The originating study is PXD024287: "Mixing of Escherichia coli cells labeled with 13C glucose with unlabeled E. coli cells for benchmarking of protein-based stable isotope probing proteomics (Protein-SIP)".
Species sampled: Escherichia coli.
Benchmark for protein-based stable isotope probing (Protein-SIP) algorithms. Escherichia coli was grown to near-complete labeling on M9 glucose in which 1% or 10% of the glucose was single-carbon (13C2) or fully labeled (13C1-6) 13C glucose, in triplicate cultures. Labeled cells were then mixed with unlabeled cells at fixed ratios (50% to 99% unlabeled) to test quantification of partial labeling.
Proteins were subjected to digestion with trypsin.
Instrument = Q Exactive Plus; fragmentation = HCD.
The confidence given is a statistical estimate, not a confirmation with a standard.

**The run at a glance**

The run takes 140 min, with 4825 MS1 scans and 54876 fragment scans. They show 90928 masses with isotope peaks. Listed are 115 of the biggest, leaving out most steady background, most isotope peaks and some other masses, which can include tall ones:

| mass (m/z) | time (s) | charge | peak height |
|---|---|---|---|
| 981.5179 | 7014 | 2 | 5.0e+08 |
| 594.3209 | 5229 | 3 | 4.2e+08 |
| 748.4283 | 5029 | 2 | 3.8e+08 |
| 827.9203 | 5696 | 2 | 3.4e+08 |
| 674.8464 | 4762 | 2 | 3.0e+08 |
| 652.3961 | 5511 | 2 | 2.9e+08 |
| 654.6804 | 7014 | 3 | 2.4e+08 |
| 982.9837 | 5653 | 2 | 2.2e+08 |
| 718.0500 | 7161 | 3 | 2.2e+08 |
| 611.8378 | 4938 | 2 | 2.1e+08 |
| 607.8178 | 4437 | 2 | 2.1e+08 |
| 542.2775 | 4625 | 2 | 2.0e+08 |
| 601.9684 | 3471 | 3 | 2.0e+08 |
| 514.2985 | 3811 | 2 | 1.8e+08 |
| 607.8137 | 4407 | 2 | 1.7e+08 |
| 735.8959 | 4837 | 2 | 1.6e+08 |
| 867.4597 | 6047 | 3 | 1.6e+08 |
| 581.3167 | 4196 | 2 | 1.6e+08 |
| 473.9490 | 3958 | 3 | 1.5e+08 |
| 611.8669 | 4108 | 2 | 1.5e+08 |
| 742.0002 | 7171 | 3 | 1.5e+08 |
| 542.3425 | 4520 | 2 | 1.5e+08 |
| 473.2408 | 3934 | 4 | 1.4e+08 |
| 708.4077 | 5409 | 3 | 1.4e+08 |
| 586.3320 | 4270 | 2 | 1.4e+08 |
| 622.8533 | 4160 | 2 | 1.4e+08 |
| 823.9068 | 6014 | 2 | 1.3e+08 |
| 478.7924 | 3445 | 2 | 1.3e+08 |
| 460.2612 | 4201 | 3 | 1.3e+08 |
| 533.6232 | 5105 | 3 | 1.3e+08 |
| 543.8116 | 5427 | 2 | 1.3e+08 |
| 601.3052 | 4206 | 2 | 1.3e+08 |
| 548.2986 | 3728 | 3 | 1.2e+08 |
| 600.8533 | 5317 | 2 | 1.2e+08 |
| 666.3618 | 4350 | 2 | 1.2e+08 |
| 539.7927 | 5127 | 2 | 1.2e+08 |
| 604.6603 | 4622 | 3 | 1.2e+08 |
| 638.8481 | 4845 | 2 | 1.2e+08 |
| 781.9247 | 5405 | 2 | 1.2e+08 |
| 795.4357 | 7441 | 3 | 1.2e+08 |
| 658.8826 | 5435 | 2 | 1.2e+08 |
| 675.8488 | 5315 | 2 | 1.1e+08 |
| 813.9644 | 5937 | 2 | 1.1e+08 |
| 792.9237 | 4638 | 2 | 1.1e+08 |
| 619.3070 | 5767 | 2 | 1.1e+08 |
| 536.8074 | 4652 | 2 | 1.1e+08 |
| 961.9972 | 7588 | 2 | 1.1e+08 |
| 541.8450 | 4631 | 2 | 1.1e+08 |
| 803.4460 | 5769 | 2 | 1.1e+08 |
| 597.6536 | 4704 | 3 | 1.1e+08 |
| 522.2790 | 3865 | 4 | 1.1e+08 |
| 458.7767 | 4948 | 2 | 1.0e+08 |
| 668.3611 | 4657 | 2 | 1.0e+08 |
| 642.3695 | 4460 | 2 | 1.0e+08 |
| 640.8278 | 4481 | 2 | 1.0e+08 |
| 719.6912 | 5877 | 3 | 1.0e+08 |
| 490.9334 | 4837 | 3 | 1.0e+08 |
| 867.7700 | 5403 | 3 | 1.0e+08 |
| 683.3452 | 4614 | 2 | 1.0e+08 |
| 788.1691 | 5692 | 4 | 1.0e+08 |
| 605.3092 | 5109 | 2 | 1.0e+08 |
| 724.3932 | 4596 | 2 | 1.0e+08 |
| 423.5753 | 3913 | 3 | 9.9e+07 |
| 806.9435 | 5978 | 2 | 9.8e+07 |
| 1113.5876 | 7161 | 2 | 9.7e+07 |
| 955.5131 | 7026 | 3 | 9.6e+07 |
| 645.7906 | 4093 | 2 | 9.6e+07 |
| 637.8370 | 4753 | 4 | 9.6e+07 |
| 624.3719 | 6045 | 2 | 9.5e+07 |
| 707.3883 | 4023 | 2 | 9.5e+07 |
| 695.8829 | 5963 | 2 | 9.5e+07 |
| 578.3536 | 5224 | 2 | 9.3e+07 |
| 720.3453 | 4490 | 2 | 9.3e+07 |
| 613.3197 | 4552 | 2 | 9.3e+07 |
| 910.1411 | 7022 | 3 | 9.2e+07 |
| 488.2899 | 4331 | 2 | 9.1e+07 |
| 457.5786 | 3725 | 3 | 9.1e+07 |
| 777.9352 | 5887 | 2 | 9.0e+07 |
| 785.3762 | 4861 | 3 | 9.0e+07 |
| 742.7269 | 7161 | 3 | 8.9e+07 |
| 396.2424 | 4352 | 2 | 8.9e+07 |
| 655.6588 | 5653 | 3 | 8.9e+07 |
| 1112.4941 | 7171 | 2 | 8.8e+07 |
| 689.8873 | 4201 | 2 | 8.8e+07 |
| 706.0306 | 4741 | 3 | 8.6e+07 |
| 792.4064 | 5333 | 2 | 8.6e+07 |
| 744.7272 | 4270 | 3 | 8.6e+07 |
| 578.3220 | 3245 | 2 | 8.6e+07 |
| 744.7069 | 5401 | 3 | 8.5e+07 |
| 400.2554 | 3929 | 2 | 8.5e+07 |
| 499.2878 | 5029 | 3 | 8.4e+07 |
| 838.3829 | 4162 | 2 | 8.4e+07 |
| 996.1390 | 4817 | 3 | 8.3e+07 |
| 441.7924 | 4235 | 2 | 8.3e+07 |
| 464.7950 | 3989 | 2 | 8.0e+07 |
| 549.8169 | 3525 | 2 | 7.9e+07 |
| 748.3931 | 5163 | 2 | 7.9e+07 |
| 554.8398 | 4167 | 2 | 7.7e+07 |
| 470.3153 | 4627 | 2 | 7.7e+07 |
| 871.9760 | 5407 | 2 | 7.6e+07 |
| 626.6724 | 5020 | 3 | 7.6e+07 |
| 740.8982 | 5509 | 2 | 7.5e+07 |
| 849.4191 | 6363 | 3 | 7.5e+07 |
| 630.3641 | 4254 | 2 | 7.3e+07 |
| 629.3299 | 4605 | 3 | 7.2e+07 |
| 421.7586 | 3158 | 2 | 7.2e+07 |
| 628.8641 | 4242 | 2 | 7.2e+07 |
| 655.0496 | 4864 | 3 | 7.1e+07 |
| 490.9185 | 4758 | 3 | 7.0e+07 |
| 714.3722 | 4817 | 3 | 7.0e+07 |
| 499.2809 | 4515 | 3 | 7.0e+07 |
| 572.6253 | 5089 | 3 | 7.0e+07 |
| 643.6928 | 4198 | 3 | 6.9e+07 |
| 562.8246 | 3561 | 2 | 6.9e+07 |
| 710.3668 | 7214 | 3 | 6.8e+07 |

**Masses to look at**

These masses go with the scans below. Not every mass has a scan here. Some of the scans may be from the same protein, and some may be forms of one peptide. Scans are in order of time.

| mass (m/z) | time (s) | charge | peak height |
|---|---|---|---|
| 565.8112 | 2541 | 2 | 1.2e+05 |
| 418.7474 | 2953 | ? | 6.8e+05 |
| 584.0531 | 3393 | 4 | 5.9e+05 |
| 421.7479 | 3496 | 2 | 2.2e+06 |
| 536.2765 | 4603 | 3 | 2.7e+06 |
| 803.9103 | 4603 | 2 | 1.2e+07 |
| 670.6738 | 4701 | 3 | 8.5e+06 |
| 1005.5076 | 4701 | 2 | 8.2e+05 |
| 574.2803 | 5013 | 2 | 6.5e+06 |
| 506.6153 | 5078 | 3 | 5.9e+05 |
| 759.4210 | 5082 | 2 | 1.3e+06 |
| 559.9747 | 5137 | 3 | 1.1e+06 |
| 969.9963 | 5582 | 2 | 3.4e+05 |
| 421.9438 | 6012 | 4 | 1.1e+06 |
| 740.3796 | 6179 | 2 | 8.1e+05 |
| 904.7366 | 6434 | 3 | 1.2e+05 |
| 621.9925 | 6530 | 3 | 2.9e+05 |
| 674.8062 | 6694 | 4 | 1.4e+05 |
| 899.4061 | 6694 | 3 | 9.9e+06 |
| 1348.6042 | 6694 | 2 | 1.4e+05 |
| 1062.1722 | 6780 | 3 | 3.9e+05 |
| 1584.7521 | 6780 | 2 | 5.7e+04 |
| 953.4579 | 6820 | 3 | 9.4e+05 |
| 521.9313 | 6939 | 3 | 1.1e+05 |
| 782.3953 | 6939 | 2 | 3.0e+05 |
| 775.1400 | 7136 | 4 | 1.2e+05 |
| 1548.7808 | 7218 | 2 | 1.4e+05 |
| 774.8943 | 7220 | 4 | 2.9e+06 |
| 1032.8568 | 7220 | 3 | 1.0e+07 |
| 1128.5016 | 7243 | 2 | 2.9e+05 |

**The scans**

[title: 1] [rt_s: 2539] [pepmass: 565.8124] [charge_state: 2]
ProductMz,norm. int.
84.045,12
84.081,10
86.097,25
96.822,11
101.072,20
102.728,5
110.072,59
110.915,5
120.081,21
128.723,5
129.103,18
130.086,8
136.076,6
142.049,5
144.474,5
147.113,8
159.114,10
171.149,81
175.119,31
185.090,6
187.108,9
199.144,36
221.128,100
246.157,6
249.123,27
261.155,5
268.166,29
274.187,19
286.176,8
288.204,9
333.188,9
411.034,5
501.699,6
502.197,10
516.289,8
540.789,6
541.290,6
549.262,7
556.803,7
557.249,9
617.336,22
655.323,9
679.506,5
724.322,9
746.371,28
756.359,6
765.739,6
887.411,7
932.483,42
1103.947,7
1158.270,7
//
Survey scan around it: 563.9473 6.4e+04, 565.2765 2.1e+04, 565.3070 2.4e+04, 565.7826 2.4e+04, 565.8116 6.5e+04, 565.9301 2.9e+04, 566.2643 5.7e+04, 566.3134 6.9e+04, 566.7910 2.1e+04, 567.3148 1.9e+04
Candidate: VVSVETAQAAR
Reliability: 99%
Assigned peaks: 175.119 is y1+ | 246.157 is y2+ | 516.289 is y5+ | 617.336 is y6+ | 746.371 is y7+ | 932.483 is y9+ | 199.144 is b2+ | 286.176 is b3+ | 268.166 is b3-H2O+ | 171.149 is a2+ | 556.803 is p-H2O++ | 84.045 is immonium E-H2O | 101.072 is immonium Q

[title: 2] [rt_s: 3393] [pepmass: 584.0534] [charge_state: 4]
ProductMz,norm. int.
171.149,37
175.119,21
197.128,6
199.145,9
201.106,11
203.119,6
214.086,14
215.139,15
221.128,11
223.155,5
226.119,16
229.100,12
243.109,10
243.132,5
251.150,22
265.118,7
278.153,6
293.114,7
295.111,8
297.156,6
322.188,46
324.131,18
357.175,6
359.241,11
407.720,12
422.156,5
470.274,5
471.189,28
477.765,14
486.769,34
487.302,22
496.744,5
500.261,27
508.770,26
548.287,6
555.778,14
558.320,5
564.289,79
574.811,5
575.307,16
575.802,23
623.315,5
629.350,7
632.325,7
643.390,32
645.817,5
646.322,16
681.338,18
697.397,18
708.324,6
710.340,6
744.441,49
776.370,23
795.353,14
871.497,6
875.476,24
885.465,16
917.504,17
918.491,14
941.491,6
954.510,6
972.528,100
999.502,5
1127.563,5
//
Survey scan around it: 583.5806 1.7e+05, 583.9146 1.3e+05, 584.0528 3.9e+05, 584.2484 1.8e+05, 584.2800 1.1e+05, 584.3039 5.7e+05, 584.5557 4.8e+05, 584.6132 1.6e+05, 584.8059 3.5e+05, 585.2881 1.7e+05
Candidate: LAHHVAQGANQYAPMTGVQALR
Reliability: 99%
Assigned peaks: 175.119 is y1+ | 359.241 is y3+ | 487.302 is y4+ | 643.390 is y6+ | 744.441 is y7+ | 875.476 is y8+ | 972.528 is y9+ | 486.769 is y9++ | 322.188 is b3+ | 558.320 is b5+ | 629.350 is b6+ | 407.720 is b8++ | 885.465 is b9+ | 999.502 is b10+ | 500.261 is b10++ | 1127.563 is b11+ | 564.289 is b11++ | 645.817 is b12++ | 681.338 is b13++ | 470.274 is y4-NH3+ | 954.510 is y9-H2O+ | 477.765 is y9-H2O++ | 555.778 is b11-NH3++ | 201.106 is int(PM-CO) | 229.100 is int(PM) | 243.109 is int(NQ)

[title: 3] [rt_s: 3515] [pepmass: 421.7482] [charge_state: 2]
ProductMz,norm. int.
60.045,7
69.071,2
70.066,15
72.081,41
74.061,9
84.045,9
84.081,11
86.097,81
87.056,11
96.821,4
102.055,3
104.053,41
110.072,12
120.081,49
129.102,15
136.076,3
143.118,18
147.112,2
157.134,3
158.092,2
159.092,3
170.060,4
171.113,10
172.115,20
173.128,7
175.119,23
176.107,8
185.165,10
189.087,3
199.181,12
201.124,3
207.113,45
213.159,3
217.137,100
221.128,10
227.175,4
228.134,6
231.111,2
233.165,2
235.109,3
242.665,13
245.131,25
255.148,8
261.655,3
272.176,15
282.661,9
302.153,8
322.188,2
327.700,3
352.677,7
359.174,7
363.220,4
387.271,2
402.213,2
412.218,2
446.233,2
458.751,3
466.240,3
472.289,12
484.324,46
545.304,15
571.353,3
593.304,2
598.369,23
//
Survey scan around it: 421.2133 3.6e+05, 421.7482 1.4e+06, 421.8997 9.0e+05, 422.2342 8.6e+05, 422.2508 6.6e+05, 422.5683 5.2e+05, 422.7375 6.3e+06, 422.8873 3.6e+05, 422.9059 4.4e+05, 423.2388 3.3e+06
Candidate: MLNPIVR
Reliability: 90%
Assigned peaks: 175.119 is y1+ | 387.271 is y3+ | 484.324 is y4+ | 242.665 is y4++ | 598.369 is y5+ | 245.131 is b2+ | 359.174 is b3+ | 158.092 is y1-NH3+ | 217.137 is a2+ | 185.165 is int(IV-CO) | 213.159 is int(IV) | 228.134 is int(LN) | 70.066 is immonium P | 72.081 is immonium V | 86.097 is immonium L/I | 87.056 is immonium N | 104.053 is immonium M

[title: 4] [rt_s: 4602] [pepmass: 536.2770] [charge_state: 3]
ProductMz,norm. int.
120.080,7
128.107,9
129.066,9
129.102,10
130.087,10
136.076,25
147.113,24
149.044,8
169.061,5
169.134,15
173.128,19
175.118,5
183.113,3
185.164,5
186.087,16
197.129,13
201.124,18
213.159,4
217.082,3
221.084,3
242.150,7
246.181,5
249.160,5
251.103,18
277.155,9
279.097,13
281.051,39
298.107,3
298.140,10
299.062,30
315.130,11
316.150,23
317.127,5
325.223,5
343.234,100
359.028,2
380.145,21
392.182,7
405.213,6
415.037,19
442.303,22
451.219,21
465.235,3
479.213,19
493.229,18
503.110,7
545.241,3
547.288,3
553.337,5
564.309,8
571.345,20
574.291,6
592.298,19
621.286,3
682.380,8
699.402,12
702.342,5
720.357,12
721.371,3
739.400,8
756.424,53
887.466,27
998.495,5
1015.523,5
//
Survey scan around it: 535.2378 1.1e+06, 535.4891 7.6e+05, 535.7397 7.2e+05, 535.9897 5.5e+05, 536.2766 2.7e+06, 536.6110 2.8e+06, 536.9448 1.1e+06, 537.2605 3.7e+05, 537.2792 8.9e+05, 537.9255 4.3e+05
Candidate: VTDYLQMGQEVPVK
Reliability: 99%
Assigned peaks: 147.113 is y1+ | 246.181 is y2+ | 343.234 is y3+ | 442.303 is y4+ | 571.345 is y5+ | 699.402 is y6+ | 756.424 is y7+ | 887.466 is y8+ | 1015.523 is y9+ | 201.124 is b2+ | 316.150 is b3+ | 479.213 is b4+ | 592.298 is b5+ | 720.357 is b6+ | 129.102 is y1-H2O+ | 130.087 is y1-NH3+ | 325.223 is y3-H2O+ | 553.337 is y5-H2O+ | 682.380 is y6-NH3+ | 739.400 is y7-NH3+ | 998.495 is y9-NH3+ | 183.113 is b2-H2O+ | 298.140 is b3-H2O+ | 574.291 is b5-H2O+ | 702.342 is b6-H2O+ | 173.128 is a2+ | 451.219 is a4+ | 169.134 is int(VP-CO) | 186.087 is int(GQ) | 197.129 is int(VP) | 217.082 is int(TD) | 242.150 is int(LQ) | 249.160 is int(YL-CO) | 251.103 is int(DY-CO) | 277.155 is int(YL) | 279.097 is int(DY) | 315.130 is int(GQE) | 317.127 is int(QMG) | 380.145 is int(TDY) | 392.182 is int(DYL) | 405.213 is int(YLQ) | 493.229 is int(TDYL) | 136.076 is immonium Y

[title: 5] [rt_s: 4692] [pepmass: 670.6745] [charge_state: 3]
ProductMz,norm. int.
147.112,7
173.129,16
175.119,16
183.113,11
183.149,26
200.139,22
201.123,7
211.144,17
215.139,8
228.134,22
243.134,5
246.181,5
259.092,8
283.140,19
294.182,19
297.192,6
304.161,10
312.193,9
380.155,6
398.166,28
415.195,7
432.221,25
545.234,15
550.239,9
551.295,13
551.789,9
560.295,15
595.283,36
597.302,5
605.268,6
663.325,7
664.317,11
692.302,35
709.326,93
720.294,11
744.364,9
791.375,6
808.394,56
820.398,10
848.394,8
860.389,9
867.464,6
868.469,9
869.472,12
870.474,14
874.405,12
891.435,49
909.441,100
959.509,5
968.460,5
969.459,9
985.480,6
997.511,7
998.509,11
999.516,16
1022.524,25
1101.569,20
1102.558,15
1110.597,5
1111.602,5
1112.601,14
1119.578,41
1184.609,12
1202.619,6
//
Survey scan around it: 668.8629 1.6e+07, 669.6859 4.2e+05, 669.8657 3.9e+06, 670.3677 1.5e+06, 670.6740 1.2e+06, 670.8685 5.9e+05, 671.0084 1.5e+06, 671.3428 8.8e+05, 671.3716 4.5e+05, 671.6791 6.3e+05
Candidate: AKPGQDFFPLTVNYQER
Reliability: 99%
Assigned peaks: 175.119 is y1+ | 304.161 is y2+ | 432.221 is y3+ | 595.283 is y4+ | 709.326 is y5+ | 808.394 is y6+ | 909.441 is y7+ | 1022.524 is y8+ | 1119.578 is y9+ | 560.295 is y9++ | 200.139 is b2+ | 297.192 is b3+ | 597.302 is b6+ | 744.364 is b7+ | 891.435 is b8+ | 1101.569 is b10+ | 551.295 is b10++ | 1202.619 is b11+ | 415.195 is y3-NH3+ | 692.302 is y5-NH3+ | 791.375 is y6-NH3+ | 1102.558 is y9-NH3+ | 820.398 is y13-NH3++ | 183.113 is b2-NH3+ | 874.405 is b8-NH3+ | 1184.609 is b11-H2O+ | 173.129 is int(TV-CO) | 183.149 is int(PL-CO) | 201.123 is int(TV) | 211.144 is int(PL) | 215.139 is int(LT) | 283.140 is int(PGQ) | 294.182 is int(PLT-H2O) | 312.193 is int(PLT) | 398.166 is int(PGQD) | 545.234 is int(PGQDF)

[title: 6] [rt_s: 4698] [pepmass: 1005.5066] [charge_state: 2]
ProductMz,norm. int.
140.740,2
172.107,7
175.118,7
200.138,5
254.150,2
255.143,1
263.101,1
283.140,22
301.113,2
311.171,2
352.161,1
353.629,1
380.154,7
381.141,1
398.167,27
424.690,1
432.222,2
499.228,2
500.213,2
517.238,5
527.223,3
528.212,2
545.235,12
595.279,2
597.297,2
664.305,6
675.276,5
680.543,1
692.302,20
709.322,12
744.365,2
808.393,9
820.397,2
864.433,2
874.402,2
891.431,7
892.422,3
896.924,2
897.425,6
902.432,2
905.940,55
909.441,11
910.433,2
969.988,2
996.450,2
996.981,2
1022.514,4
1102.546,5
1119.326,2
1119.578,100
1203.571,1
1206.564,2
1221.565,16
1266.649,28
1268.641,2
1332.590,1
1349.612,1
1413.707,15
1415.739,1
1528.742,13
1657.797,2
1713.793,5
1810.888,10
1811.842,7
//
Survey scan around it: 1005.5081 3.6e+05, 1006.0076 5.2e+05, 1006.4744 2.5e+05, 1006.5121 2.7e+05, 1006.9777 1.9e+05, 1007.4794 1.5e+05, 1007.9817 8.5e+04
Same neutral mass as scan 5, at another charge and at about the same time. Recurring here: that scan's y1+, y3+, y4+, y5+, y6+, y7+, y8+ and y9+.
Candidate: AKPGQDFFPLTVNYQER
Reliability: 99%
Assigned peaks: 175.118 is y1+ | 432.222 is y3+ | 595.279 is y4+ | 709.322 is y5+ | 808.393 is y6+ | 909.441 is y7+ | 1022.514 is y8+ | 1119.578 is y9+ | 1266.649 is y10+ | 1413.707 is y11+ | 1528.742 is y12+ | 1713.793 is y14+ | 1810.888 is y15+ | 905.940 is y15++ | 969.988 is y16++ | 200.138 is b2+ | 597.297 is b6+ | 744.365 is b7+ | 891.431 is b8+ | 1415.739 is b13+ | 692.302 is y5-NH3+ | 892.422 is y7-NH3+ | 1102.546 is y9-NH3+ | 820.397 is y13-NH3++ | 896.924 is y15-H2O++ | 897.425 is y15-NH3++ | 874.402 is b8-NH3+ | 996.981 is p-NH3++ | 263.101 is int(DF) | 283.140 is int(PGQ) | 301.113 is int(GQD) | 398.167 is int(PGQD) | 545.235 is int(PGQDF)

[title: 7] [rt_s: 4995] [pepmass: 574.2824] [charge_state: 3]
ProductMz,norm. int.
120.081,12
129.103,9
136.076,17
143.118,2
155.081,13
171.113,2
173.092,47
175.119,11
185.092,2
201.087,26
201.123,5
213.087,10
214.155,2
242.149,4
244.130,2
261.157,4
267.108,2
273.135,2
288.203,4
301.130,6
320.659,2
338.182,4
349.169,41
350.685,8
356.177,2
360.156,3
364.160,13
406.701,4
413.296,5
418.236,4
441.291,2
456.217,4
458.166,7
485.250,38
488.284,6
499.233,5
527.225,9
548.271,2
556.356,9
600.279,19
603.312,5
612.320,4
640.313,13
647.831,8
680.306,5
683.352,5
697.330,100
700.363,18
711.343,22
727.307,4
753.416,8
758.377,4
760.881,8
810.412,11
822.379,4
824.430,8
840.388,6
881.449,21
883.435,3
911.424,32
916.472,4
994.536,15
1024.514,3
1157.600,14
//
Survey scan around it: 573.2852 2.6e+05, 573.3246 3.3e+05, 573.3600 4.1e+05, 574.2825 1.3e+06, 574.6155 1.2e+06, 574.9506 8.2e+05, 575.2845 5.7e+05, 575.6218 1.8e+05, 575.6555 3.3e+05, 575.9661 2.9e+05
Candidate: AEPEHYLALPDFYR
Reliability: 99%
Assigned peaks: 175.119 is y1+ | 338.182 is y2+ | 485.250 is y3+ | 600.279 is y4+ | 697.330 is y5+ | 349.169 is y5++ | 810.412 is y6+ | 881.449 is y7+ | 994.536 is y8+ | 1157.600 is y9+ | 647.831 is y10++ | 760.881 is y12++ | 201.087 is b2+ | 727.307 is b6+ | 364.160 is b6++ | 840.388 is b7+ | 911.424 is b8+ | 456.217 is b8++ | 1024.514 is b9+ | 680.306 is y5-NH3+ | 822.379 is b7-H2O+ | 173.092 is a2+ | 883.435 is a8+ | 185.092 is int(PD-CO) | 213.087 is int(PD) | 267.108 is int(EH) | 273.135 is int(HY-CO) | 301.130 is int(HY) | 360.156 is int(PDF) | 527.225 is int(PEHY) | 640.313 is int(PEHYL) | 711.343 is int(PEHYLA) | 120.081 is immonium F | 136.076 is immonium Y

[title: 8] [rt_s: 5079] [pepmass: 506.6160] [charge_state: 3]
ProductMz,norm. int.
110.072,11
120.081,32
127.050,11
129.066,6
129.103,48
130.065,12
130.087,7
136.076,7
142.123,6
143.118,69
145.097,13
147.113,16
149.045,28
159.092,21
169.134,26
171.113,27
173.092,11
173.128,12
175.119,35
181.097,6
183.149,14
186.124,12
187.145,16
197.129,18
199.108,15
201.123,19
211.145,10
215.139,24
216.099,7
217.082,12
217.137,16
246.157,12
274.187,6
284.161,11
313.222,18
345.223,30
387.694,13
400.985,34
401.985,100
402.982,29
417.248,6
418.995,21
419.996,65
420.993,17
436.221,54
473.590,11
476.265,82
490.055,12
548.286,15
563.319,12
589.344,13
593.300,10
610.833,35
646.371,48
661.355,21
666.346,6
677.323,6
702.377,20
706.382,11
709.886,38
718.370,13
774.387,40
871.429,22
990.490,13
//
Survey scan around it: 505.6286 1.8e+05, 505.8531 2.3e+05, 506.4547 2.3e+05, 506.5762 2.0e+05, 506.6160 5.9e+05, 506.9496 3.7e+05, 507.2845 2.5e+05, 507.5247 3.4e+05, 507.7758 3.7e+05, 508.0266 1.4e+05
Candidate: LTSLLSEQGIMVAR
Reliability: 99%
Assigned peaks: 175.119 is y1+ | 246.157 is y2+ | 345.223 is y3+ | 476.265 is y4+ | 589.344 is y5+ | 646.371 is y6+ | 215.139 is b2+ | 197.129 is b2-H2O+ | 284.161 is b3-H2O+ | 187.145 is a2+

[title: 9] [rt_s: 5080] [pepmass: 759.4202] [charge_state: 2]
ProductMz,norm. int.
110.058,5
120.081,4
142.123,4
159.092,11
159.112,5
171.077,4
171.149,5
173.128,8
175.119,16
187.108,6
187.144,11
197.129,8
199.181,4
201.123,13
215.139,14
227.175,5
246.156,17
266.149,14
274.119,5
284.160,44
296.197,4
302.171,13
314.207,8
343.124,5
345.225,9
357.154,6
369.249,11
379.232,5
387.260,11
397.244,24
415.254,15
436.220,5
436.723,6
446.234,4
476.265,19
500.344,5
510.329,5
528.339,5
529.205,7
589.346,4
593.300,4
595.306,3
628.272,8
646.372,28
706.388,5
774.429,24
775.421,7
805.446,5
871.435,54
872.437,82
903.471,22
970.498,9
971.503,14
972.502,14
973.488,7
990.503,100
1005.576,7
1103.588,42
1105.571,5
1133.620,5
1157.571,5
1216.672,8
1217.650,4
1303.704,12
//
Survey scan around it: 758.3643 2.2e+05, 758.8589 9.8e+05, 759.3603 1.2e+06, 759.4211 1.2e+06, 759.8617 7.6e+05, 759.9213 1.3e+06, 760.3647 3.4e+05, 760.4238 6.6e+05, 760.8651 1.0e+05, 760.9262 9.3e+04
The same neutral mass as scan 8, at another charge and at about the same time. Recurring here: that scan's b2+, y1+, y2+, y3+, y4+, y5+ and y6+.
Candidate: LTSLLSEQGIMVAR
Reliability: 99%
Assigned peaks: 175.119 is y1+ | 246.156 is y2+ | 345.225 is y3+ | 476.265 is y4+ | 589.346 is y5+ | 646.372 is y6+ | 774.429 is y7+ | 903.471 is y8+ | 990.503 is y9+ | 1103.588 is y10+ | 1216.672 is y11+ | 1303.704 is y12+ | 215.139 is b2+ | 302.171 is b3+ | 415.254 is b4+ | 528.339 is b5+ | 972.502 is y9-H2O+ | 197.129 is b2-H2O+ | 284.160 is b3-H2O+ | 397.244 is b4-H2O+ | 510.329 is b5-H2O+ | 187.144 is a2+ | 387.260 is a4+ | 500.344 is a5+ | 173.128 is int(SL-CO) | 199.181 is int(LL-CO) | 201.123 is int(SL) | 227.175 is int(LL) | 296.197 is int(SLL-H2O) | 314.207 is int(SLL)

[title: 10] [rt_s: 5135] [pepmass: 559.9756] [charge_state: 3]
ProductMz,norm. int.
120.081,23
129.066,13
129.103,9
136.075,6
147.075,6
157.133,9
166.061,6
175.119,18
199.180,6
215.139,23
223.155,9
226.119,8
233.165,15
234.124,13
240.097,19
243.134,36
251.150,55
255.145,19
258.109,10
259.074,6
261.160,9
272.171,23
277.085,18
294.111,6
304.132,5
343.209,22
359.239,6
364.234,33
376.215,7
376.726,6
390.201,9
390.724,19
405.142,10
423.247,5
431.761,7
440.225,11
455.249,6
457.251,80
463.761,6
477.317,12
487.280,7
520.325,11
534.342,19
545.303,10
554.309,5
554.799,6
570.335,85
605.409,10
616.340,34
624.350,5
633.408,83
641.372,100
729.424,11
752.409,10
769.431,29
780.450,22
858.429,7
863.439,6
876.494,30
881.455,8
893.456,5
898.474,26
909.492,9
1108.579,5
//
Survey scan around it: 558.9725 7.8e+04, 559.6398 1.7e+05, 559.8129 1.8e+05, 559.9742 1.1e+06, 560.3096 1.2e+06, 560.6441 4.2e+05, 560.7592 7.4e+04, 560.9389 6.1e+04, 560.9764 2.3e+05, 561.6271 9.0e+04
Candidate: LHILGVM[+15.9949]EQAINAPR
Reliability: 99%
Assigned peaks: 175.119 is y1+ | 272.171 is y2+ | 343.209 is y3+ | 457.251 is y4+ | 570.335 is y5+ | 641.372 is y6+ | 769.431 is y7+ | 898.474 is y8+ | 251.150 is b2+ | 364.234 is b3+ | 477.317 is b4+ | 534.342 is b5+ | 633.408 is b6+ | 780.450 is b7+ | 390.724 is b7++ | 909.492 is b8+ | 455.249 is b8++ | 1108.579 is b10+ | 554.799 is b10++ | 752.409 is b14++ | 255.145 is y2-NH3+ | 440.225 is y4-NH3+ | 624.350 is y6-NH3+ | 881.455 is y8-NH3+ | 223.155 is a2+ | 605.409 is a6+ | 240.097 is int(EQ-H2O) | 258.109 is int(EQ) | 259.074 is int(M[+15.9949]E-H2O) | 277.085 is int(M[+15.9949]E) | 304.132 is int(GVM[+15.9949]) | 405.142 is int(M[+15.9949]EQ)

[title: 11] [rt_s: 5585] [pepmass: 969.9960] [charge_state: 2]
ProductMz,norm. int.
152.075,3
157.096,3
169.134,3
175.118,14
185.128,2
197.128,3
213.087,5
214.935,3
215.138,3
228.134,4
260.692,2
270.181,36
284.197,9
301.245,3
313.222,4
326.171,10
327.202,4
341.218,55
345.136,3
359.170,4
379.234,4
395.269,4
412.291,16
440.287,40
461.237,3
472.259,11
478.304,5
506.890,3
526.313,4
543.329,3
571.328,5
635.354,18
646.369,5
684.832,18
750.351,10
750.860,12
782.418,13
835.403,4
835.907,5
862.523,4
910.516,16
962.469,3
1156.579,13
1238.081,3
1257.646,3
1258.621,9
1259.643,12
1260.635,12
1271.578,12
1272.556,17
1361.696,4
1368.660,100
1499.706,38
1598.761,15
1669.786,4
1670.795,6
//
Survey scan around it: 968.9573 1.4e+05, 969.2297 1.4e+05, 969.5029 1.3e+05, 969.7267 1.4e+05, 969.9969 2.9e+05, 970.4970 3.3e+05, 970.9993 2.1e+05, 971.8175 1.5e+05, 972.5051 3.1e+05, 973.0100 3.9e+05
Candidate: GVLAVMPDMDKFPYTVR
Reliability: 99%
Assigned peaks: 175.118 is y1+ | 635.354 is y5+ | 782.418 is y6+ | 910.516 is y7+ | 1156.579 is y9+ | 1368.660 is y11+ | 684.832 is y11++ | 1499.706 is y12+ | 750.351 is y12++ | 1598.761 is y13+ | 1669.786 is y14+ | 835.403 is y14++ | 157.096 is b2+ | 270.181 is b3+ | 341.218 is b4+ | 440.287 is b5+ | 571.328 is b6+ | 313.222 is a4+ | 412.291 is a5+ | 543.329 is a6+ | 185.128 is int(LA) | 213.087 is int(PD) | 284.197 is int(VLA) | 461.237 is int(PYTV) | 835.907 is y14++ iso1 | 1670.795 is y14+ iso1

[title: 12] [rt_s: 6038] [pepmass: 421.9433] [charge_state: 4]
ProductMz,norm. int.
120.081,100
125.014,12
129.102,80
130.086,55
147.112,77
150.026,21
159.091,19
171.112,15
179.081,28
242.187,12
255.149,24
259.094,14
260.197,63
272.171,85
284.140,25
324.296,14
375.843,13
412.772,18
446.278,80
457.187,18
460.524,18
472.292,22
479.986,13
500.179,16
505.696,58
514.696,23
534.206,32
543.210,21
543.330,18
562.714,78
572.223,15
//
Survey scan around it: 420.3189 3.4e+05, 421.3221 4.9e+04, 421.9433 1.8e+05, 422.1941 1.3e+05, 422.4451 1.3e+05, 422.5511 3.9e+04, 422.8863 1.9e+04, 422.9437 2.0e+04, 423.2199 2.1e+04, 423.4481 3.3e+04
Candidate: not identified

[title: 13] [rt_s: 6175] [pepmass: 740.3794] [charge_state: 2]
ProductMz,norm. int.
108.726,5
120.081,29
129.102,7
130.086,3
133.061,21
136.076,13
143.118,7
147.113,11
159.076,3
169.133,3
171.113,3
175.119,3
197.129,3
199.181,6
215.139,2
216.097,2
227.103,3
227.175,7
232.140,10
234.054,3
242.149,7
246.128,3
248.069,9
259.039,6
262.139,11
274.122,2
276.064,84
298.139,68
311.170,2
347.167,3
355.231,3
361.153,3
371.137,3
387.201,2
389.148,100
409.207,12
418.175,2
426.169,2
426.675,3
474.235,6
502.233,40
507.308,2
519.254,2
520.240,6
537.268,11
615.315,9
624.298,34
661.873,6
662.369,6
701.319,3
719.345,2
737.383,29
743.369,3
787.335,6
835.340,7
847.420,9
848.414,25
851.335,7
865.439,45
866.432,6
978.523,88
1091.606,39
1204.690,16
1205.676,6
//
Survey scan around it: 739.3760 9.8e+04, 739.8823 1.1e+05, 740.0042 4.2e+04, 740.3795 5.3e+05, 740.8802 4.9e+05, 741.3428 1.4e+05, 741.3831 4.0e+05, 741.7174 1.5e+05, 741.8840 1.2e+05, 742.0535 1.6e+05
Candidate: DC[+57.0215]LLIQLSQFDK
Reliability: 99%
Assigned peaks: 147.113 is y1+ | 262.139 is y2+ | 409.207 is y3+ | 537.268 is y4+ | 624.298 is y5+ | 737.383 is y6+ | 865.439 is y7+ | 978.523 is y8+ | 1091.606 is y9+ | 1204.690 is y10+ | 276.064 is b2+ | 389.148 is b3+ | 502.233 is b4+ | 615.315 is b5+ | 743.369 is b6+ | 129.102 is y1-H2O+ | 130.086 is y1-NH3+ | 519.254 is y4-H2O+ | 520.240 is y4-NH3+ | 848.414 is y7-NH3+ | 371.137 is b3-H2O+ | 248.069 is a2+ | 361.153 is a3+ | 474.235 is a4+ | 199.181 is int(LL-CO) | 216.097 is int(SQ) | 227.175 is int(LL) | 242.149 is int(IQ) | 246.128 is int(C[+57.0215]L-CO) | 274.122 is int(C[+57.0215]L) | 355.231 is int(LIQ) | 120.081 is immonium F

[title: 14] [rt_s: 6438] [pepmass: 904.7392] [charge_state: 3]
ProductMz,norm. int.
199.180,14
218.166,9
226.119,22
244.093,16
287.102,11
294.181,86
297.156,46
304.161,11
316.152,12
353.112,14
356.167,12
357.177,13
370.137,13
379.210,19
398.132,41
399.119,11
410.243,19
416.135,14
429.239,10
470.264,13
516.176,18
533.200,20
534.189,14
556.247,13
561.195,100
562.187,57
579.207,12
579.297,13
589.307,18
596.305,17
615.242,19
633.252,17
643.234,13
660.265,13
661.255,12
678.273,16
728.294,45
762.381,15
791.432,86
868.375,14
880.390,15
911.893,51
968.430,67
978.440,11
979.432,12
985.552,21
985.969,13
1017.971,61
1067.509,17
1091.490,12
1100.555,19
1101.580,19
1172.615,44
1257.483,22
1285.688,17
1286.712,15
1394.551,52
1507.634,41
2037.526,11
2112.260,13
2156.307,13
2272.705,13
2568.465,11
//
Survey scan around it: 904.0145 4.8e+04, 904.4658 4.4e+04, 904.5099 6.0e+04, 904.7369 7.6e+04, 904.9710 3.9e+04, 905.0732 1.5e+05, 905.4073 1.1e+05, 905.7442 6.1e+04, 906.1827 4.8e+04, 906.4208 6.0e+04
Candidate: EGDNYVVLSDILGDEDHLGDM[+15.9949]DFK
Reliability: 99%
Assigned peaks: 294.181 is y2+ | 556.247 is y4+ | 728.294 is y6+ | 978.440 is y8+ | 1394.551 is y12+ | 1507.634 is y13+ | 868.375 is y15++ | 911.893 is y16++ | 968.430 is y17++ | 1017.971 is y18++ | 1067.509 is y19++ | 416.135 is b4+ | 579.207 is b5+ | 678.273 is b6+ | 985.969 is y18-CH4SO++ | 398.132 is b4-H2O+ | 399.119 is b4-NH3+ | 561.195 is b5-H2O+ | 562.187 is b5-NH3+ | 660.265 is b6-H2O+ | 661.255 is b6-NH3+ | 316.152 is int(LSD)

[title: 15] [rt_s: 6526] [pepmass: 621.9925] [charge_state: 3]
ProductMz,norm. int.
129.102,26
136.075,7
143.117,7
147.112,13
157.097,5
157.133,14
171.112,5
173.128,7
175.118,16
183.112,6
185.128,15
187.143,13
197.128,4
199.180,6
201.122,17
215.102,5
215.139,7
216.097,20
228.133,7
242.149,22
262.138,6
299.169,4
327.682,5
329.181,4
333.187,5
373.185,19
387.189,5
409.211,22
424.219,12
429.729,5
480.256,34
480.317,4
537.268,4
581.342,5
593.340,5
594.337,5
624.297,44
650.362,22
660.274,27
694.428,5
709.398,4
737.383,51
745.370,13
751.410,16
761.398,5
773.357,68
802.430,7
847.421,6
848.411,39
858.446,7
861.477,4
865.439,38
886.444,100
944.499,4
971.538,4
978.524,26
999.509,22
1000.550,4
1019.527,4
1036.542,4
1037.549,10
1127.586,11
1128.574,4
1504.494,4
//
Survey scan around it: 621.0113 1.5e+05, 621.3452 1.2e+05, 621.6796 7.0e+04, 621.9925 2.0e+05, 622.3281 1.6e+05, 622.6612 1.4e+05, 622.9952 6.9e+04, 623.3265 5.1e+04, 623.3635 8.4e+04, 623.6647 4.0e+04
Relative to scan 13, this peptide measures about 384.21 Da heavier. The peaks in common include that scan's y1+, y2+, y3+, y4+, y5+, y6+, y7+ and y8+. Moved by the same mass: scan 13's b2+ to 660.274 (b5+ here), b3+ to 773.357 (b6+ here), b4+ to 886.444 (b7+ here), b6+ to 1127.586 (b9+ here).
Candidate: DLRDC[+57.0215]LLIQLSQFDK
Reliability: 99%
Assigned peaks: 147.112 is y1+ | 262.138 is y2+ | 409.211 is y3+ | 537.268 is y4+ | 624.297 is y5+ | 737.383 is y6+ | 865.439 is y7+ | 978.524 is y8+ | 660.274 is b5+ | 773.357 is b6+ | 387.189 is b6++ | 886.444 is b7+ | 1127.586 is b9+ | 129.102 is y1-H2O+ | 847.421 is y7-H2O+ | 848.411 is y7-NH3+ | 424.219 is y7-H2O++ | 594.337 is y10-NH3++ | 201.122 is a2+ | 858.446 is a7+ | 216.097 is int(SQ) | 242.149 is int(IQ) | 329.181 is int(QLS)
Apparently also in the isolation window: GVLTNLGAVAVDTGIFTGR (3+, m/z 621.01): 157.097 is b2+ | 175.118 is y1+ | 333.187 is y3+ | 480.256 is y4+ | 593.340 is y5+ | 650.362 is y6+ | 751.410 is y7+ | 1036.542 is y10+

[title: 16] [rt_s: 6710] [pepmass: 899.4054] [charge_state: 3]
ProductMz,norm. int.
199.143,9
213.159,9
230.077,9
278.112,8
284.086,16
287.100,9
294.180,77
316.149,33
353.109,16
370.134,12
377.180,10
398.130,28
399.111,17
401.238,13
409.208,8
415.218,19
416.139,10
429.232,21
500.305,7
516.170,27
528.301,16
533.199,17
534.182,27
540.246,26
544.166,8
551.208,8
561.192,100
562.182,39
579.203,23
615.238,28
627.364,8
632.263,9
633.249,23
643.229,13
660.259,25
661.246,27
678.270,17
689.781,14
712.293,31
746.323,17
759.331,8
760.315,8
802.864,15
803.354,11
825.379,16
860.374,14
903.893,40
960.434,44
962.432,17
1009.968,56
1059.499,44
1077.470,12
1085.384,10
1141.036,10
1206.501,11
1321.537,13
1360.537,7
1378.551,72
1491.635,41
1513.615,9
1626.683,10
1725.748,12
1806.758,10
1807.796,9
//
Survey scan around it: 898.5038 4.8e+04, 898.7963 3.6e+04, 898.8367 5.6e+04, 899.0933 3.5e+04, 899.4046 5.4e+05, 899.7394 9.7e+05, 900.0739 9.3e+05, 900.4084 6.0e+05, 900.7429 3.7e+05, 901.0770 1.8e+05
Compared with scan 14, the neutral mass is about 16.00 Da lighter. Recurring here: that scan's b4+, b5+, b6+ and y2+. Shifted by that mass: that scan's y4+ to 540.246, y6+ to 712.293, y8+ to 962.432, y12+ to 1378.551, y13+ to 1491.635.
Candidate: EGDNYVVLSDILGDEDHLGDMDFK
Reliability: 99%
Assigned peaks: 294.180 is y2+ | 409.208 is y3+ | 540.246 is y4+ | 712.293 is y6+ | 825.379 is y7+ | 962.432 is y8+ | 1077.470 is y9+ | 1206.501 is y10+ | 1321.537 is y11+ | 1378.551 is y12+ | 689.781 is y12++ | 1491.635 is y13+ | 746.323 is y13++ | 802.864 is y14++ | 860.374 is y15++ | 903.893 is y16++ | 960.434 is y17++ | 1009.968 is y18++ | 1059.499 is y19++ | 1141.036 is y20++ | 416.139 is b4+ | 579.203 is b5+ | 678.270 is b6+ | 1360.537 is y12-H2O+ | 284.086 is b3-H2O+ | 398.130 is b4-H2O+ | 399.111 is b4-NH3+ | 561.192 is b5-H2O+ | 660.259 is b6-H2O+ | 661.246 is b6-NH3+ | 759.331 is b7-H2O+ | 760.315 is b7-NH3+ | 551.208 is a5+ | 199.143 is int(VV) | 213.159 is int(VL) | 230.077 is int(DN) | 278.112 is int(NY) | 287.100 is int(GDN) | 316.149 is int(LSD) | 377.180 is int(NYV) | 415.218 is int(VLSD) | 429.232 is int(LSDI)

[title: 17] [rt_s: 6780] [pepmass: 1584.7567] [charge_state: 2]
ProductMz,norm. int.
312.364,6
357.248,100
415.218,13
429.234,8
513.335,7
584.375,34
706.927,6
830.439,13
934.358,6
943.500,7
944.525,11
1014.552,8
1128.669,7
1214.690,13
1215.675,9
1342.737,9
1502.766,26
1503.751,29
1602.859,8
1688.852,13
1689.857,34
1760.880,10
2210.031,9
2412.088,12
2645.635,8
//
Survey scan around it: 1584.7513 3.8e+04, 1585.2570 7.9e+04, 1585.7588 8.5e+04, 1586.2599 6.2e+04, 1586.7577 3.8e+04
Candidate: VVSEITESN[+0.9840]GSSSMASVC[+57.0215]GASLALMDAGVPIK
Reliability: 90%
Assigned peaks: 357.248 is y3+ | 513.335 is y5+ | 584.375 is y6+ | 830.439 is y8+ | 1014.552 is y10+ | 1214.690 is y12+ | 1342.737 is y14+ | 1502.766 is y15+ | 1688.852 is y17+ | 415.218 is b4+ | 429.234 is int(VSEI)

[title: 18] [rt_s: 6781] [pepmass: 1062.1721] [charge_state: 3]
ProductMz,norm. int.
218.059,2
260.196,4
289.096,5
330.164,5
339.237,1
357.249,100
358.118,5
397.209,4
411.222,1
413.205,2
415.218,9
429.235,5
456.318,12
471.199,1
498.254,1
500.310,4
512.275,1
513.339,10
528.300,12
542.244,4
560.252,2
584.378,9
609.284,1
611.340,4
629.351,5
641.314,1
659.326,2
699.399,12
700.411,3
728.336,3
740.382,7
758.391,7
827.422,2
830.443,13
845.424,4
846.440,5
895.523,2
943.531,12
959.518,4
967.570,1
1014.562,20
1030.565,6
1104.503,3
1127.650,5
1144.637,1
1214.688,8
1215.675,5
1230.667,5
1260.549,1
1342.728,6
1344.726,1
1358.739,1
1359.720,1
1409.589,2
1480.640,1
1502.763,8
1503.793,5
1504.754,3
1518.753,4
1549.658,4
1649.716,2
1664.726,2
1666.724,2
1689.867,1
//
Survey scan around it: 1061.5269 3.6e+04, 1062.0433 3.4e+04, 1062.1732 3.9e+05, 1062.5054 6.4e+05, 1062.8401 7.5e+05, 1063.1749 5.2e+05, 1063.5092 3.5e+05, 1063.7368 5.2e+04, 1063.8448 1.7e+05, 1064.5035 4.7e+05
Against scan 17, the neutral mass is about 16.00 Da heavier. The peaks in common include scan 17's y3+, y5+, y6+, y8+, y10+, y12+, y14+ and y15+.
Candidate: VVSEITESN[+0.9840]GSSSM[+15.9949]ASVC[+57.0215]GASLALMDAGVPIK
Reliability: 98%
Assigned peaks: 260.196 is y2+ | 357.249 is y3+ | 456.318 is y4+ | 513.339 is y5+ | 584.378 is y6+ | 699.399 is y7+ | 830.443 is y8+ | 943.531 is y9+ | 1014.562 is y10+ | 1127.650 is y11+ | 1214.688 is y12+ | 1342.728 is y14+ | 1502.763 is y15+ | 415.218 is b4+ | 528.300 is b5+ | 629.351 is b6+ | 758.391 is b7+ | 845.424 is b8+ | 1104.503 is b11+ | 339.237 is y3-H2O+ | 397.209 is b4-H2O+ | 611.340 is b6-H2O+ | 740.382 is b7-H2O+ | 827.422 is b8-H2O+ | 1260.549 is b13-H2O+ | 1664.726 is b17-H2O+ | 500.310 is a5+ | 218.059 is int(C[+57.0215]G) | 289.096 is int(C[+57.0215]GA) | 330.164 is int(SEI) | 429.235 is int(VSEI)

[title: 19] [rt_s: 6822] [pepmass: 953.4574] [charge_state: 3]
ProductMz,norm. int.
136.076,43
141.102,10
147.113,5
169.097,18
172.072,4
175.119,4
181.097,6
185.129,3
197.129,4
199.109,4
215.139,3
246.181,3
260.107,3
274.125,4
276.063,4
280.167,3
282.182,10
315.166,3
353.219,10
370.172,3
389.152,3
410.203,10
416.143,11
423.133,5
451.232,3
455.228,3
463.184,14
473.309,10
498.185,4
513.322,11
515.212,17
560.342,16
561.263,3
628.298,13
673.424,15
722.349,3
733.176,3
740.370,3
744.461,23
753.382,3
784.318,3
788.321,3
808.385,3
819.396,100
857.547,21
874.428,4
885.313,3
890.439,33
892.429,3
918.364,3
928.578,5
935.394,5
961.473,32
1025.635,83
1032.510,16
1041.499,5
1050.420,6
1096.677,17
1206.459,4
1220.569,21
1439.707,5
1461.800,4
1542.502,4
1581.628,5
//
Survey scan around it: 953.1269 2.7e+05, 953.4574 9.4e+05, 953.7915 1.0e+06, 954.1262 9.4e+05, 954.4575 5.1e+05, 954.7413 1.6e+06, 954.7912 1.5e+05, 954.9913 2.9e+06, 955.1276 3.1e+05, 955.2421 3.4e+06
Candidate: NGDEVIC[+57.0215]FDPSYDSYAPAIALSGGIVK
Reliability: 99%
Assigned peaks: 147.113 is y1+ | 246.181 is y2+ | 473.309 is y5+ | 560.342 is y6+ | 673.424 is y7+ | 744.461 is y8+ | 857.547 is y9+ | 928.578 is y10+ | 1025.635 is y11+ | 513.322 is y11++ | 1096.677 is y12+ | 1461.800 is y15+ | 172.072 is b2+ | 416.143 is b4+ | 515.212 is b5+ | 628.298 is b6+ | 788.321 is b7+ | 935.394 is b8+ | 1050.420 is b9+ | 498.185 is b5-NH3+ | 918.364 is b8-NH3+ | 1581.628 is b14-H2O+ | 141.102 is int(AP-CO) | 169.097 is int(AP) | 185.129 is int(AI) | 274.125 is int(IC[+57.0215]) | 282.182 is int(PAI) | 315.166 is int(LSGG) | 353.219 is int(APAI) | 423.133 is int(C[+57.0215]FD) | 463.184 is int(DPSY) | 136.076 is immonium Y

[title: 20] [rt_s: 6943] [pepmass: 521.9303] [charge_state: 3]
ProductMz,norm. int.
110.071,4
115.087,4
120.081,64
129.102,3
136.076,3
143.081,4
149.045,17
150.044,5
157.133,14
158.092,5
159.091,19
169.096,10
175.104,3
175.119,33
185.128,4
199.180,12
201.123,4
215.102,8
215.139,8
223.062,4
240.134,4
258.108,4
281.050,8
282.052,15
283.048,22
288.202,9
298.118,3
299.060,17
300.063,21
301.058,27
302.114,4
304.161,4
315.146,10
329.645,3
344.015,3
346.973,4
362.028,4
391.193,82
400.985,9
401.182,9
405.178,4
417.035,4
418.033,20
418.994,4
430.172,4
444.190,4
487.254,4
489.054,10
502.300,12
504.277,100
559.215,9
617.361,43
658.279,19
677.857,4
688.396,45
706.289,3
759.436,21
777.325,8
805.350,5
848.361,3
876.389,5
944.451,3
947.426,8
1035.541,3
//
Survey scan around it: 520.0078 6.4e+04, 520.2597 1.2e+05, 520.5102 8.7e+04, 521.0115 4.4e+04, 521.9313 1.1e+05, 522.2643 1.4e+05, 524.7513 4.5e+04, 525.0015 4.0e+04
Candidate: VDWQEFAALLSER
Reliability: 99%
Assigned peaks: 175.119 is y1+ | 304.161 is y2+ | 391.193 is y3+ | 504.277 is y4+ | 617.361 is y5+ | 688.396 is y6+ | 759.436 is y7+ | 1035.541 is y9+ | 215.102 is b2+ | 401.182 is b3+ | 658.279 is b5+ | 805.350 is b6+ | 876.389 is b7+ | 947.426 is b8+ | 158.092 is y1-NH3+ | 487.254 is y4-NH3+ | 115.087 is int(AA-CO) | 143.081 is int(AA) | 157.133 is int(AL-CO) | 185.128 is int(AL) | 201.123 is int(LS) | 258.108 is int(QE) | 302.114 is int(DW) | 315.146 is int(WQ) | 405.178 is int(QEF) | 430.172 is int(DWQ) | 444.190 is int(WQE) | 559.215 is int(DWQE) | 120.081 is immonium F | 159.091 is immonium W

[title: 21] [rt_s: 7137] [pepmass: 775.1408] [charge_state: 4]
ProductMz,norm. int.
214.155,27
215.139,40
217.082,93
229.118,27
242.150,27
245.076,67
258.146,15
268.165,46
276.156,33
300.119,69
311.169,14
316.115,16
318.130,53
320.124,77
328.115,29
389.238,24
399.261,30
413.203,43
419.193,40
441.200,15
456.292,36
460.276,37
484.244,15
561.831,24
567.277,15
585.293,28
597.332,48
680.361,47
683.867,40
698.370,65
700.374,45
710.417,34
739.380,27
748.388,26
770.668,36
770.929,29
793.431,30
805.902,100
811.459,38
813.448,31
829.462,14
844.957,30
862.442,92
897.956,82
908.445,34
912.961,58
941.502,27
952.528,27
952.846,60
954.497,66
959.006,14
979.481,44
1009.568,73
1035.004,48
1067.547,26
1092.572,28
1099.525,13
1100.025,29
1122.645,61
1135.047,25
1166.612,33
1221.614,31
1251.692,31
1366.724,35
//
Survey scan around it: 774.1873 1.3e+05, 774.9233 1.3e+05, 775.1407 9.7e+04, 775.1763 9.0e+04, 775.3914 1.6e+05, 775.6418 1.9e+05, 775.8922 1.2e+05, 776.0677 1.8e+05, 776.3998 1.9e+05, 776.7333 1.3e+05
Candidate: SETIATLLAEDETLDEN[+0.9840]ELGEILHAIEK
Reliability: 98%
Assigned peaks: 276.156 is y2+ | 389.238 is y3+ | 460.276 is y4+ | 597.332 is y5+ | 710.417 is y6+ | 1009.568 is y9+ | 1122.645 is y10+ | 561.831 is y10++ | 1251.692 is y11+ | 1366.724 is y12+ | 683.867 is y12++ | 748.388 is y13++ | 805.902 is y14++ | 862.442 is y15++ | 912.961 is y16++ | 1035.004 is y18++ | 1099.525 is y19++ | 1135.047 is y20++ | 217.082 is b2+ | 318.130 is b3+ | 829.462 is b8+ | 258.146 is y2-H2O+ | 739.380 is y13-H2O++ | 300.119 is b3-H2O+ | 413.203 is b4-H2O+ | 484.244 is b5-H2O+ | 585.293 is b6-H2O+ | 698.370 is b7-H2O+ | 811.459 is b8-H2O+ | 215.139 is int(TI) | 229.118 is int(LD) | 245.076 is int(ED) | 316.115 is int(AED) | 399.261 is int(IATL) | 1100.025 is y19++ iso1

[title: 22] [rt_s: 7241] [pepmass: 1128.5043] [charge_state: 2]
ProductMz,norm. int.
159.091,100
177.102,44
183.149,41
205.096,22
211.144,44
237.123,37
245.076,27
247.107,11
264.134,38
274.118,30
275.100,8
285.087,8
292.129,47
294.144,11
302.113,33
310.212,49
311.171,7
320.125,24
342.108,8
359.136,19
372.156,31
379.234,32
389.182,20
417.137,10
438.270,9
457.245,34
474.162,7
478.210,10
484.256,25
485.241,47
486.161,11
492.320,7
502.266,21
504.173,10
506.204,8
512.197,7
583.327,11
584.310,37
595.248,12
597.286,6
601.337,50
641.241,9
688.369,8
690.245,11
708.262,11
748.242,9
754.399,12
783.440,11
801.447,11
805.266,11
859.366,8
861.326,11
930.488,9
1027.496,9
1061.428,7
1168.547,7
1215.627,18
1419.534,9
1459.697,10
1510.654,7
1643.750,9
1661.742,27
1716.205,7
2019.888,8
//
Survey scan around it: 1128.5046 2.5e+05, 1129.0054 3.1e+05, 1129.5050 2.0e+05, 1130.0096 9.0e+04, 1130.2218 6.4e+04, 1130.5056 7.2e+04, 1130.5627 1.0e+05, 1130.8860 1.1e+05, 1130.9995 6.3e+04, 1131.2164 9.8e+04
Candidate: no confident match

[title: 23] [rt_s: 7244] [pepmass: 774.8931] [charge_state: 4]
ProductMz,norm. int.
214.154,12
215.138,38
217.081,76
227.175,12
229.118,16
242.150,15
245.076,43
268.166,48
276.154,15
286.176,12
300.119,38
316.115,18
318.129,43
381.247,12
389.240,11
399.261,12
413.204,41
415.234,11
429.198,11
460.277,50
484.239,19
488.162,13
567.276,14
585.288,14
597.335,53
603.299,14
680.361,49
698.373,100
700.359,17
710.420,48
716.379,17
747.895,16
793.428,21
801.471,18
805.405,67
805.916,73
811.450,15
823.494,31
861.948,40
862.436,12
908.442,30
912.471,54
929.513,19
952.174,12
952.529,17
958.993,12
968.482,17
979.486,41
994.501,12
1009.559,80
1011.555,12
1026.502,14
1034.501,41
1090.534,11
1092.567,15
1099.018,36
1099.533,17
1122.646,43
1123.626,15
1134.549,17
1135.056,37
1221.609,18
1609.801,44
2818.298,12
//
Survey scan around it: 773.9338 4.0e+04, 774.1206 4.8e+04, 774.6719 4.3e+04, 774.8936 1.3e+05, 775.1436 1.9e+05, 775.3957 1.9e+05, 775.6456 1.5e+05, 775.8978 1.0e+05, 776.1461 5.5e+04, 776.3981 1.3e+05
Against scan 21, this peptide measures about 0.99 Da lighter. Recurring here: that scan's b3+, y2+, y3+, y4+, y5+, y6+, y9+ and y10+. Moved by the same mass, divided by the ion's charge: that scan's y13++ to 747.895, y14++ to 805.405, y15++ to 861.948, y16++ to 912.471, y18++ to 1034.501.
Candidate: SETIATLLAEDETLDENELGEILHAIEK
Reliability: 99%
Assigned peaks: 276.154 is y2+ | 389.240 is y3+ | 460.277 is y4+ | 597.335 is y5+ | 710.420 is y6+ | 823.494 is y7+ | 952.529 is y8+ | 1009.559 is y9+ | 1122.646 is y10+ | 747.895 is y13++ | 1609.801 is y14+ | 805.405 is y14++ | 861.948 is y15++ | 912.471 is y16++ | 1034.501 is y18++ | 1099.018 is y19++ | 1134.549 is y20++ | 217.081 is b2+ | 318.129 is b3+ | 603.299 is b6+ | 716.379 is b7+ | 968.482 is y17-NH3++ | 1090.534 is y19-NH3++ | 300.119 is b3-H2O+ | 413.204 is b4-H2O+ | 484.239 is b5-H2O+ | 585.288 is b6-H2O+ | 698.373 is b7-H2O+ | 811.450 is b8-H2O+ | 215.138 is int(TI) | 227.175 is int(LL) | 229.118 is int(LD) | 245.076 is int(ED) | 268.166 is int(TIA-H2O) | 286.176 is int(TIA) | 316.115 is int(AED) | 399.261 is int(IATL) | 429.198 is int(LAED) | 488.162 is int(DENE) | 1135.056 is y20++ iso1

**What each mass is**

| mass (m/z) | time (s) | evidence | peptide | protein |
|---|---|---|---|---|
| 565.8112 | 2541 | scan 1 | VVSVETAQAAR | yccF |
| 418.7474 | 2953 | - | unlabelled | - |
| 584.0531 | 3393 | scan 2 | LAHHVAQGANQYAPMTGVQALR | ybdL |
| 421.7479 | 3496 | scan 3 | MLNPIVR | pnp |
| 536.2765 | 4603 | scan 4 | VTDYLQMGQEVPVK | pnp |
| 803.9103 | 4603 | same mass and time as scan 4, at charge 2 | VTDYLQMGQEVPVK | pnp |
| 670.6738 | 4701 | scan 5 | AKPGQDFFPLTVNYQER | pnp |
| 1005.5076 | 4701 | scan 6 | AKPGQDFFPLTVNYQER | pnp |
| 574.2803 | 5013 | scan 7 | AEPEHYLALPDFYR | ybdL |
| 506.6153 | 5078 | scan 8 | LTSLLSEQGIMVAR | rpoN |
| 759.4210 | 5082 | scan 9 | LTSLLSEQGIMVAR | rpoN |
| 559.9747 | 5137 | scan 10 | LHILGVM[+15.9949]EQAINAPR | pnp |
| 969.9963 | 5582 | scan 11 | GVLAVMPDMDKFPYTVR | pnp |
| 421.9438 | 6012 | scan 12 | unlabelled | - |
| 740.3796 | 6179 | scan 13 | DC[+57.0215]LLIQLSQFDK | rpoN |
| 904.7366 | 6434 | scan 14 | EGDNYVVLSDILGDEDHLGDM[+15.9949]DFK | pnp |
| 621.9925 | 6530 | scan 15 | DLRDC[+57.0215]LLIQLSQFDK | rpoN |
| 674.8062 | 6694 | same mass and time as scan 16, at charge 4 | EGDNYVVLSDILGDEDHLGDMDFK | pnp |
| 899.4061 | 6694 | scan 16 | EGDNYVVLSDILGDEDHLGDMDFK | pnp |
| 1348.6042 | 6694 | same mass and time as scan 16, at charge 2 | EGDNYVVLSDILGDEDHLGDMDFK | pnp |
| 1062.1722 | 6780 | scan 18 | VVSEITESN[+0.9840]GSSSM[+15.9949]ASVC[+57.0215]GASLALMDAGVPIK | pnp |
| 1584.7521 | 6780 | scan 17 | VVSEITESN[+0.9840]GSSSMASVC[+57.0215]GASLALMDAGVPIK | pnp |
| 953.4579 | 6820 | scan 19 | NGDEVIC[+57.0215]FDPSYDSYAPAIALSGGIVK | ybdL |
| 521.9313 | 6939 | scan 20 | VDWQEFAALLSER | ybdL |
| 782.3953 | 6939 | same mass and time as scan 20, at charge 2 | VDWQEFAALLSER | ybdL |
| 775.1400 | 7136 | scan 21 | SETIATLLAEDETLDEN[+0.9840]ELGEILHAIEK | pnp |
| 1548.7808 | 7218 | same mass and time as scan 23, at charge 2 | SETIATLLAEDETLDENELGEILHAIEK | pnp |
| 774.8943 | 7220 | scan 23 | SETIATLLAEDETLDENELGEILHAIEK | pnp |
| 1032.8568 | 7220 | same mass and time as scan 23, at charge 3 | SETIATLLAEDETLDENELGEILHAIEK | pnp |
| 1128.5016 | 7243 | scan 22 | unlabelled | - |

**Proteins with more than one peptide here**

- Scans 2, 7, 19 and 20: 4 peptides of Methionine aminotransferase (ybdL, P77806). These scans cover residues 52-73, 114-140, 151-163 and 283-296 of its 386 residues.
- Scans 3, 4, 5, 6, 10, 11, 14, 16, 17, 18, 21 and 23: 8 peptides of Polyribonucleotide nucleotidyltransferase (pnp, Q8X9M3). These scans cover residues 1-7, 50-66, 275-302, 410-458, 471-494, 531-545 and 662-675 of its 711 residues.
- Scans 8, 9, 13 and 15: 3 peptides of RNA polymerase sigma-54 factor (rpoN, P24255). These scans cover residues 194-208 and 442-455 of its 477 residues.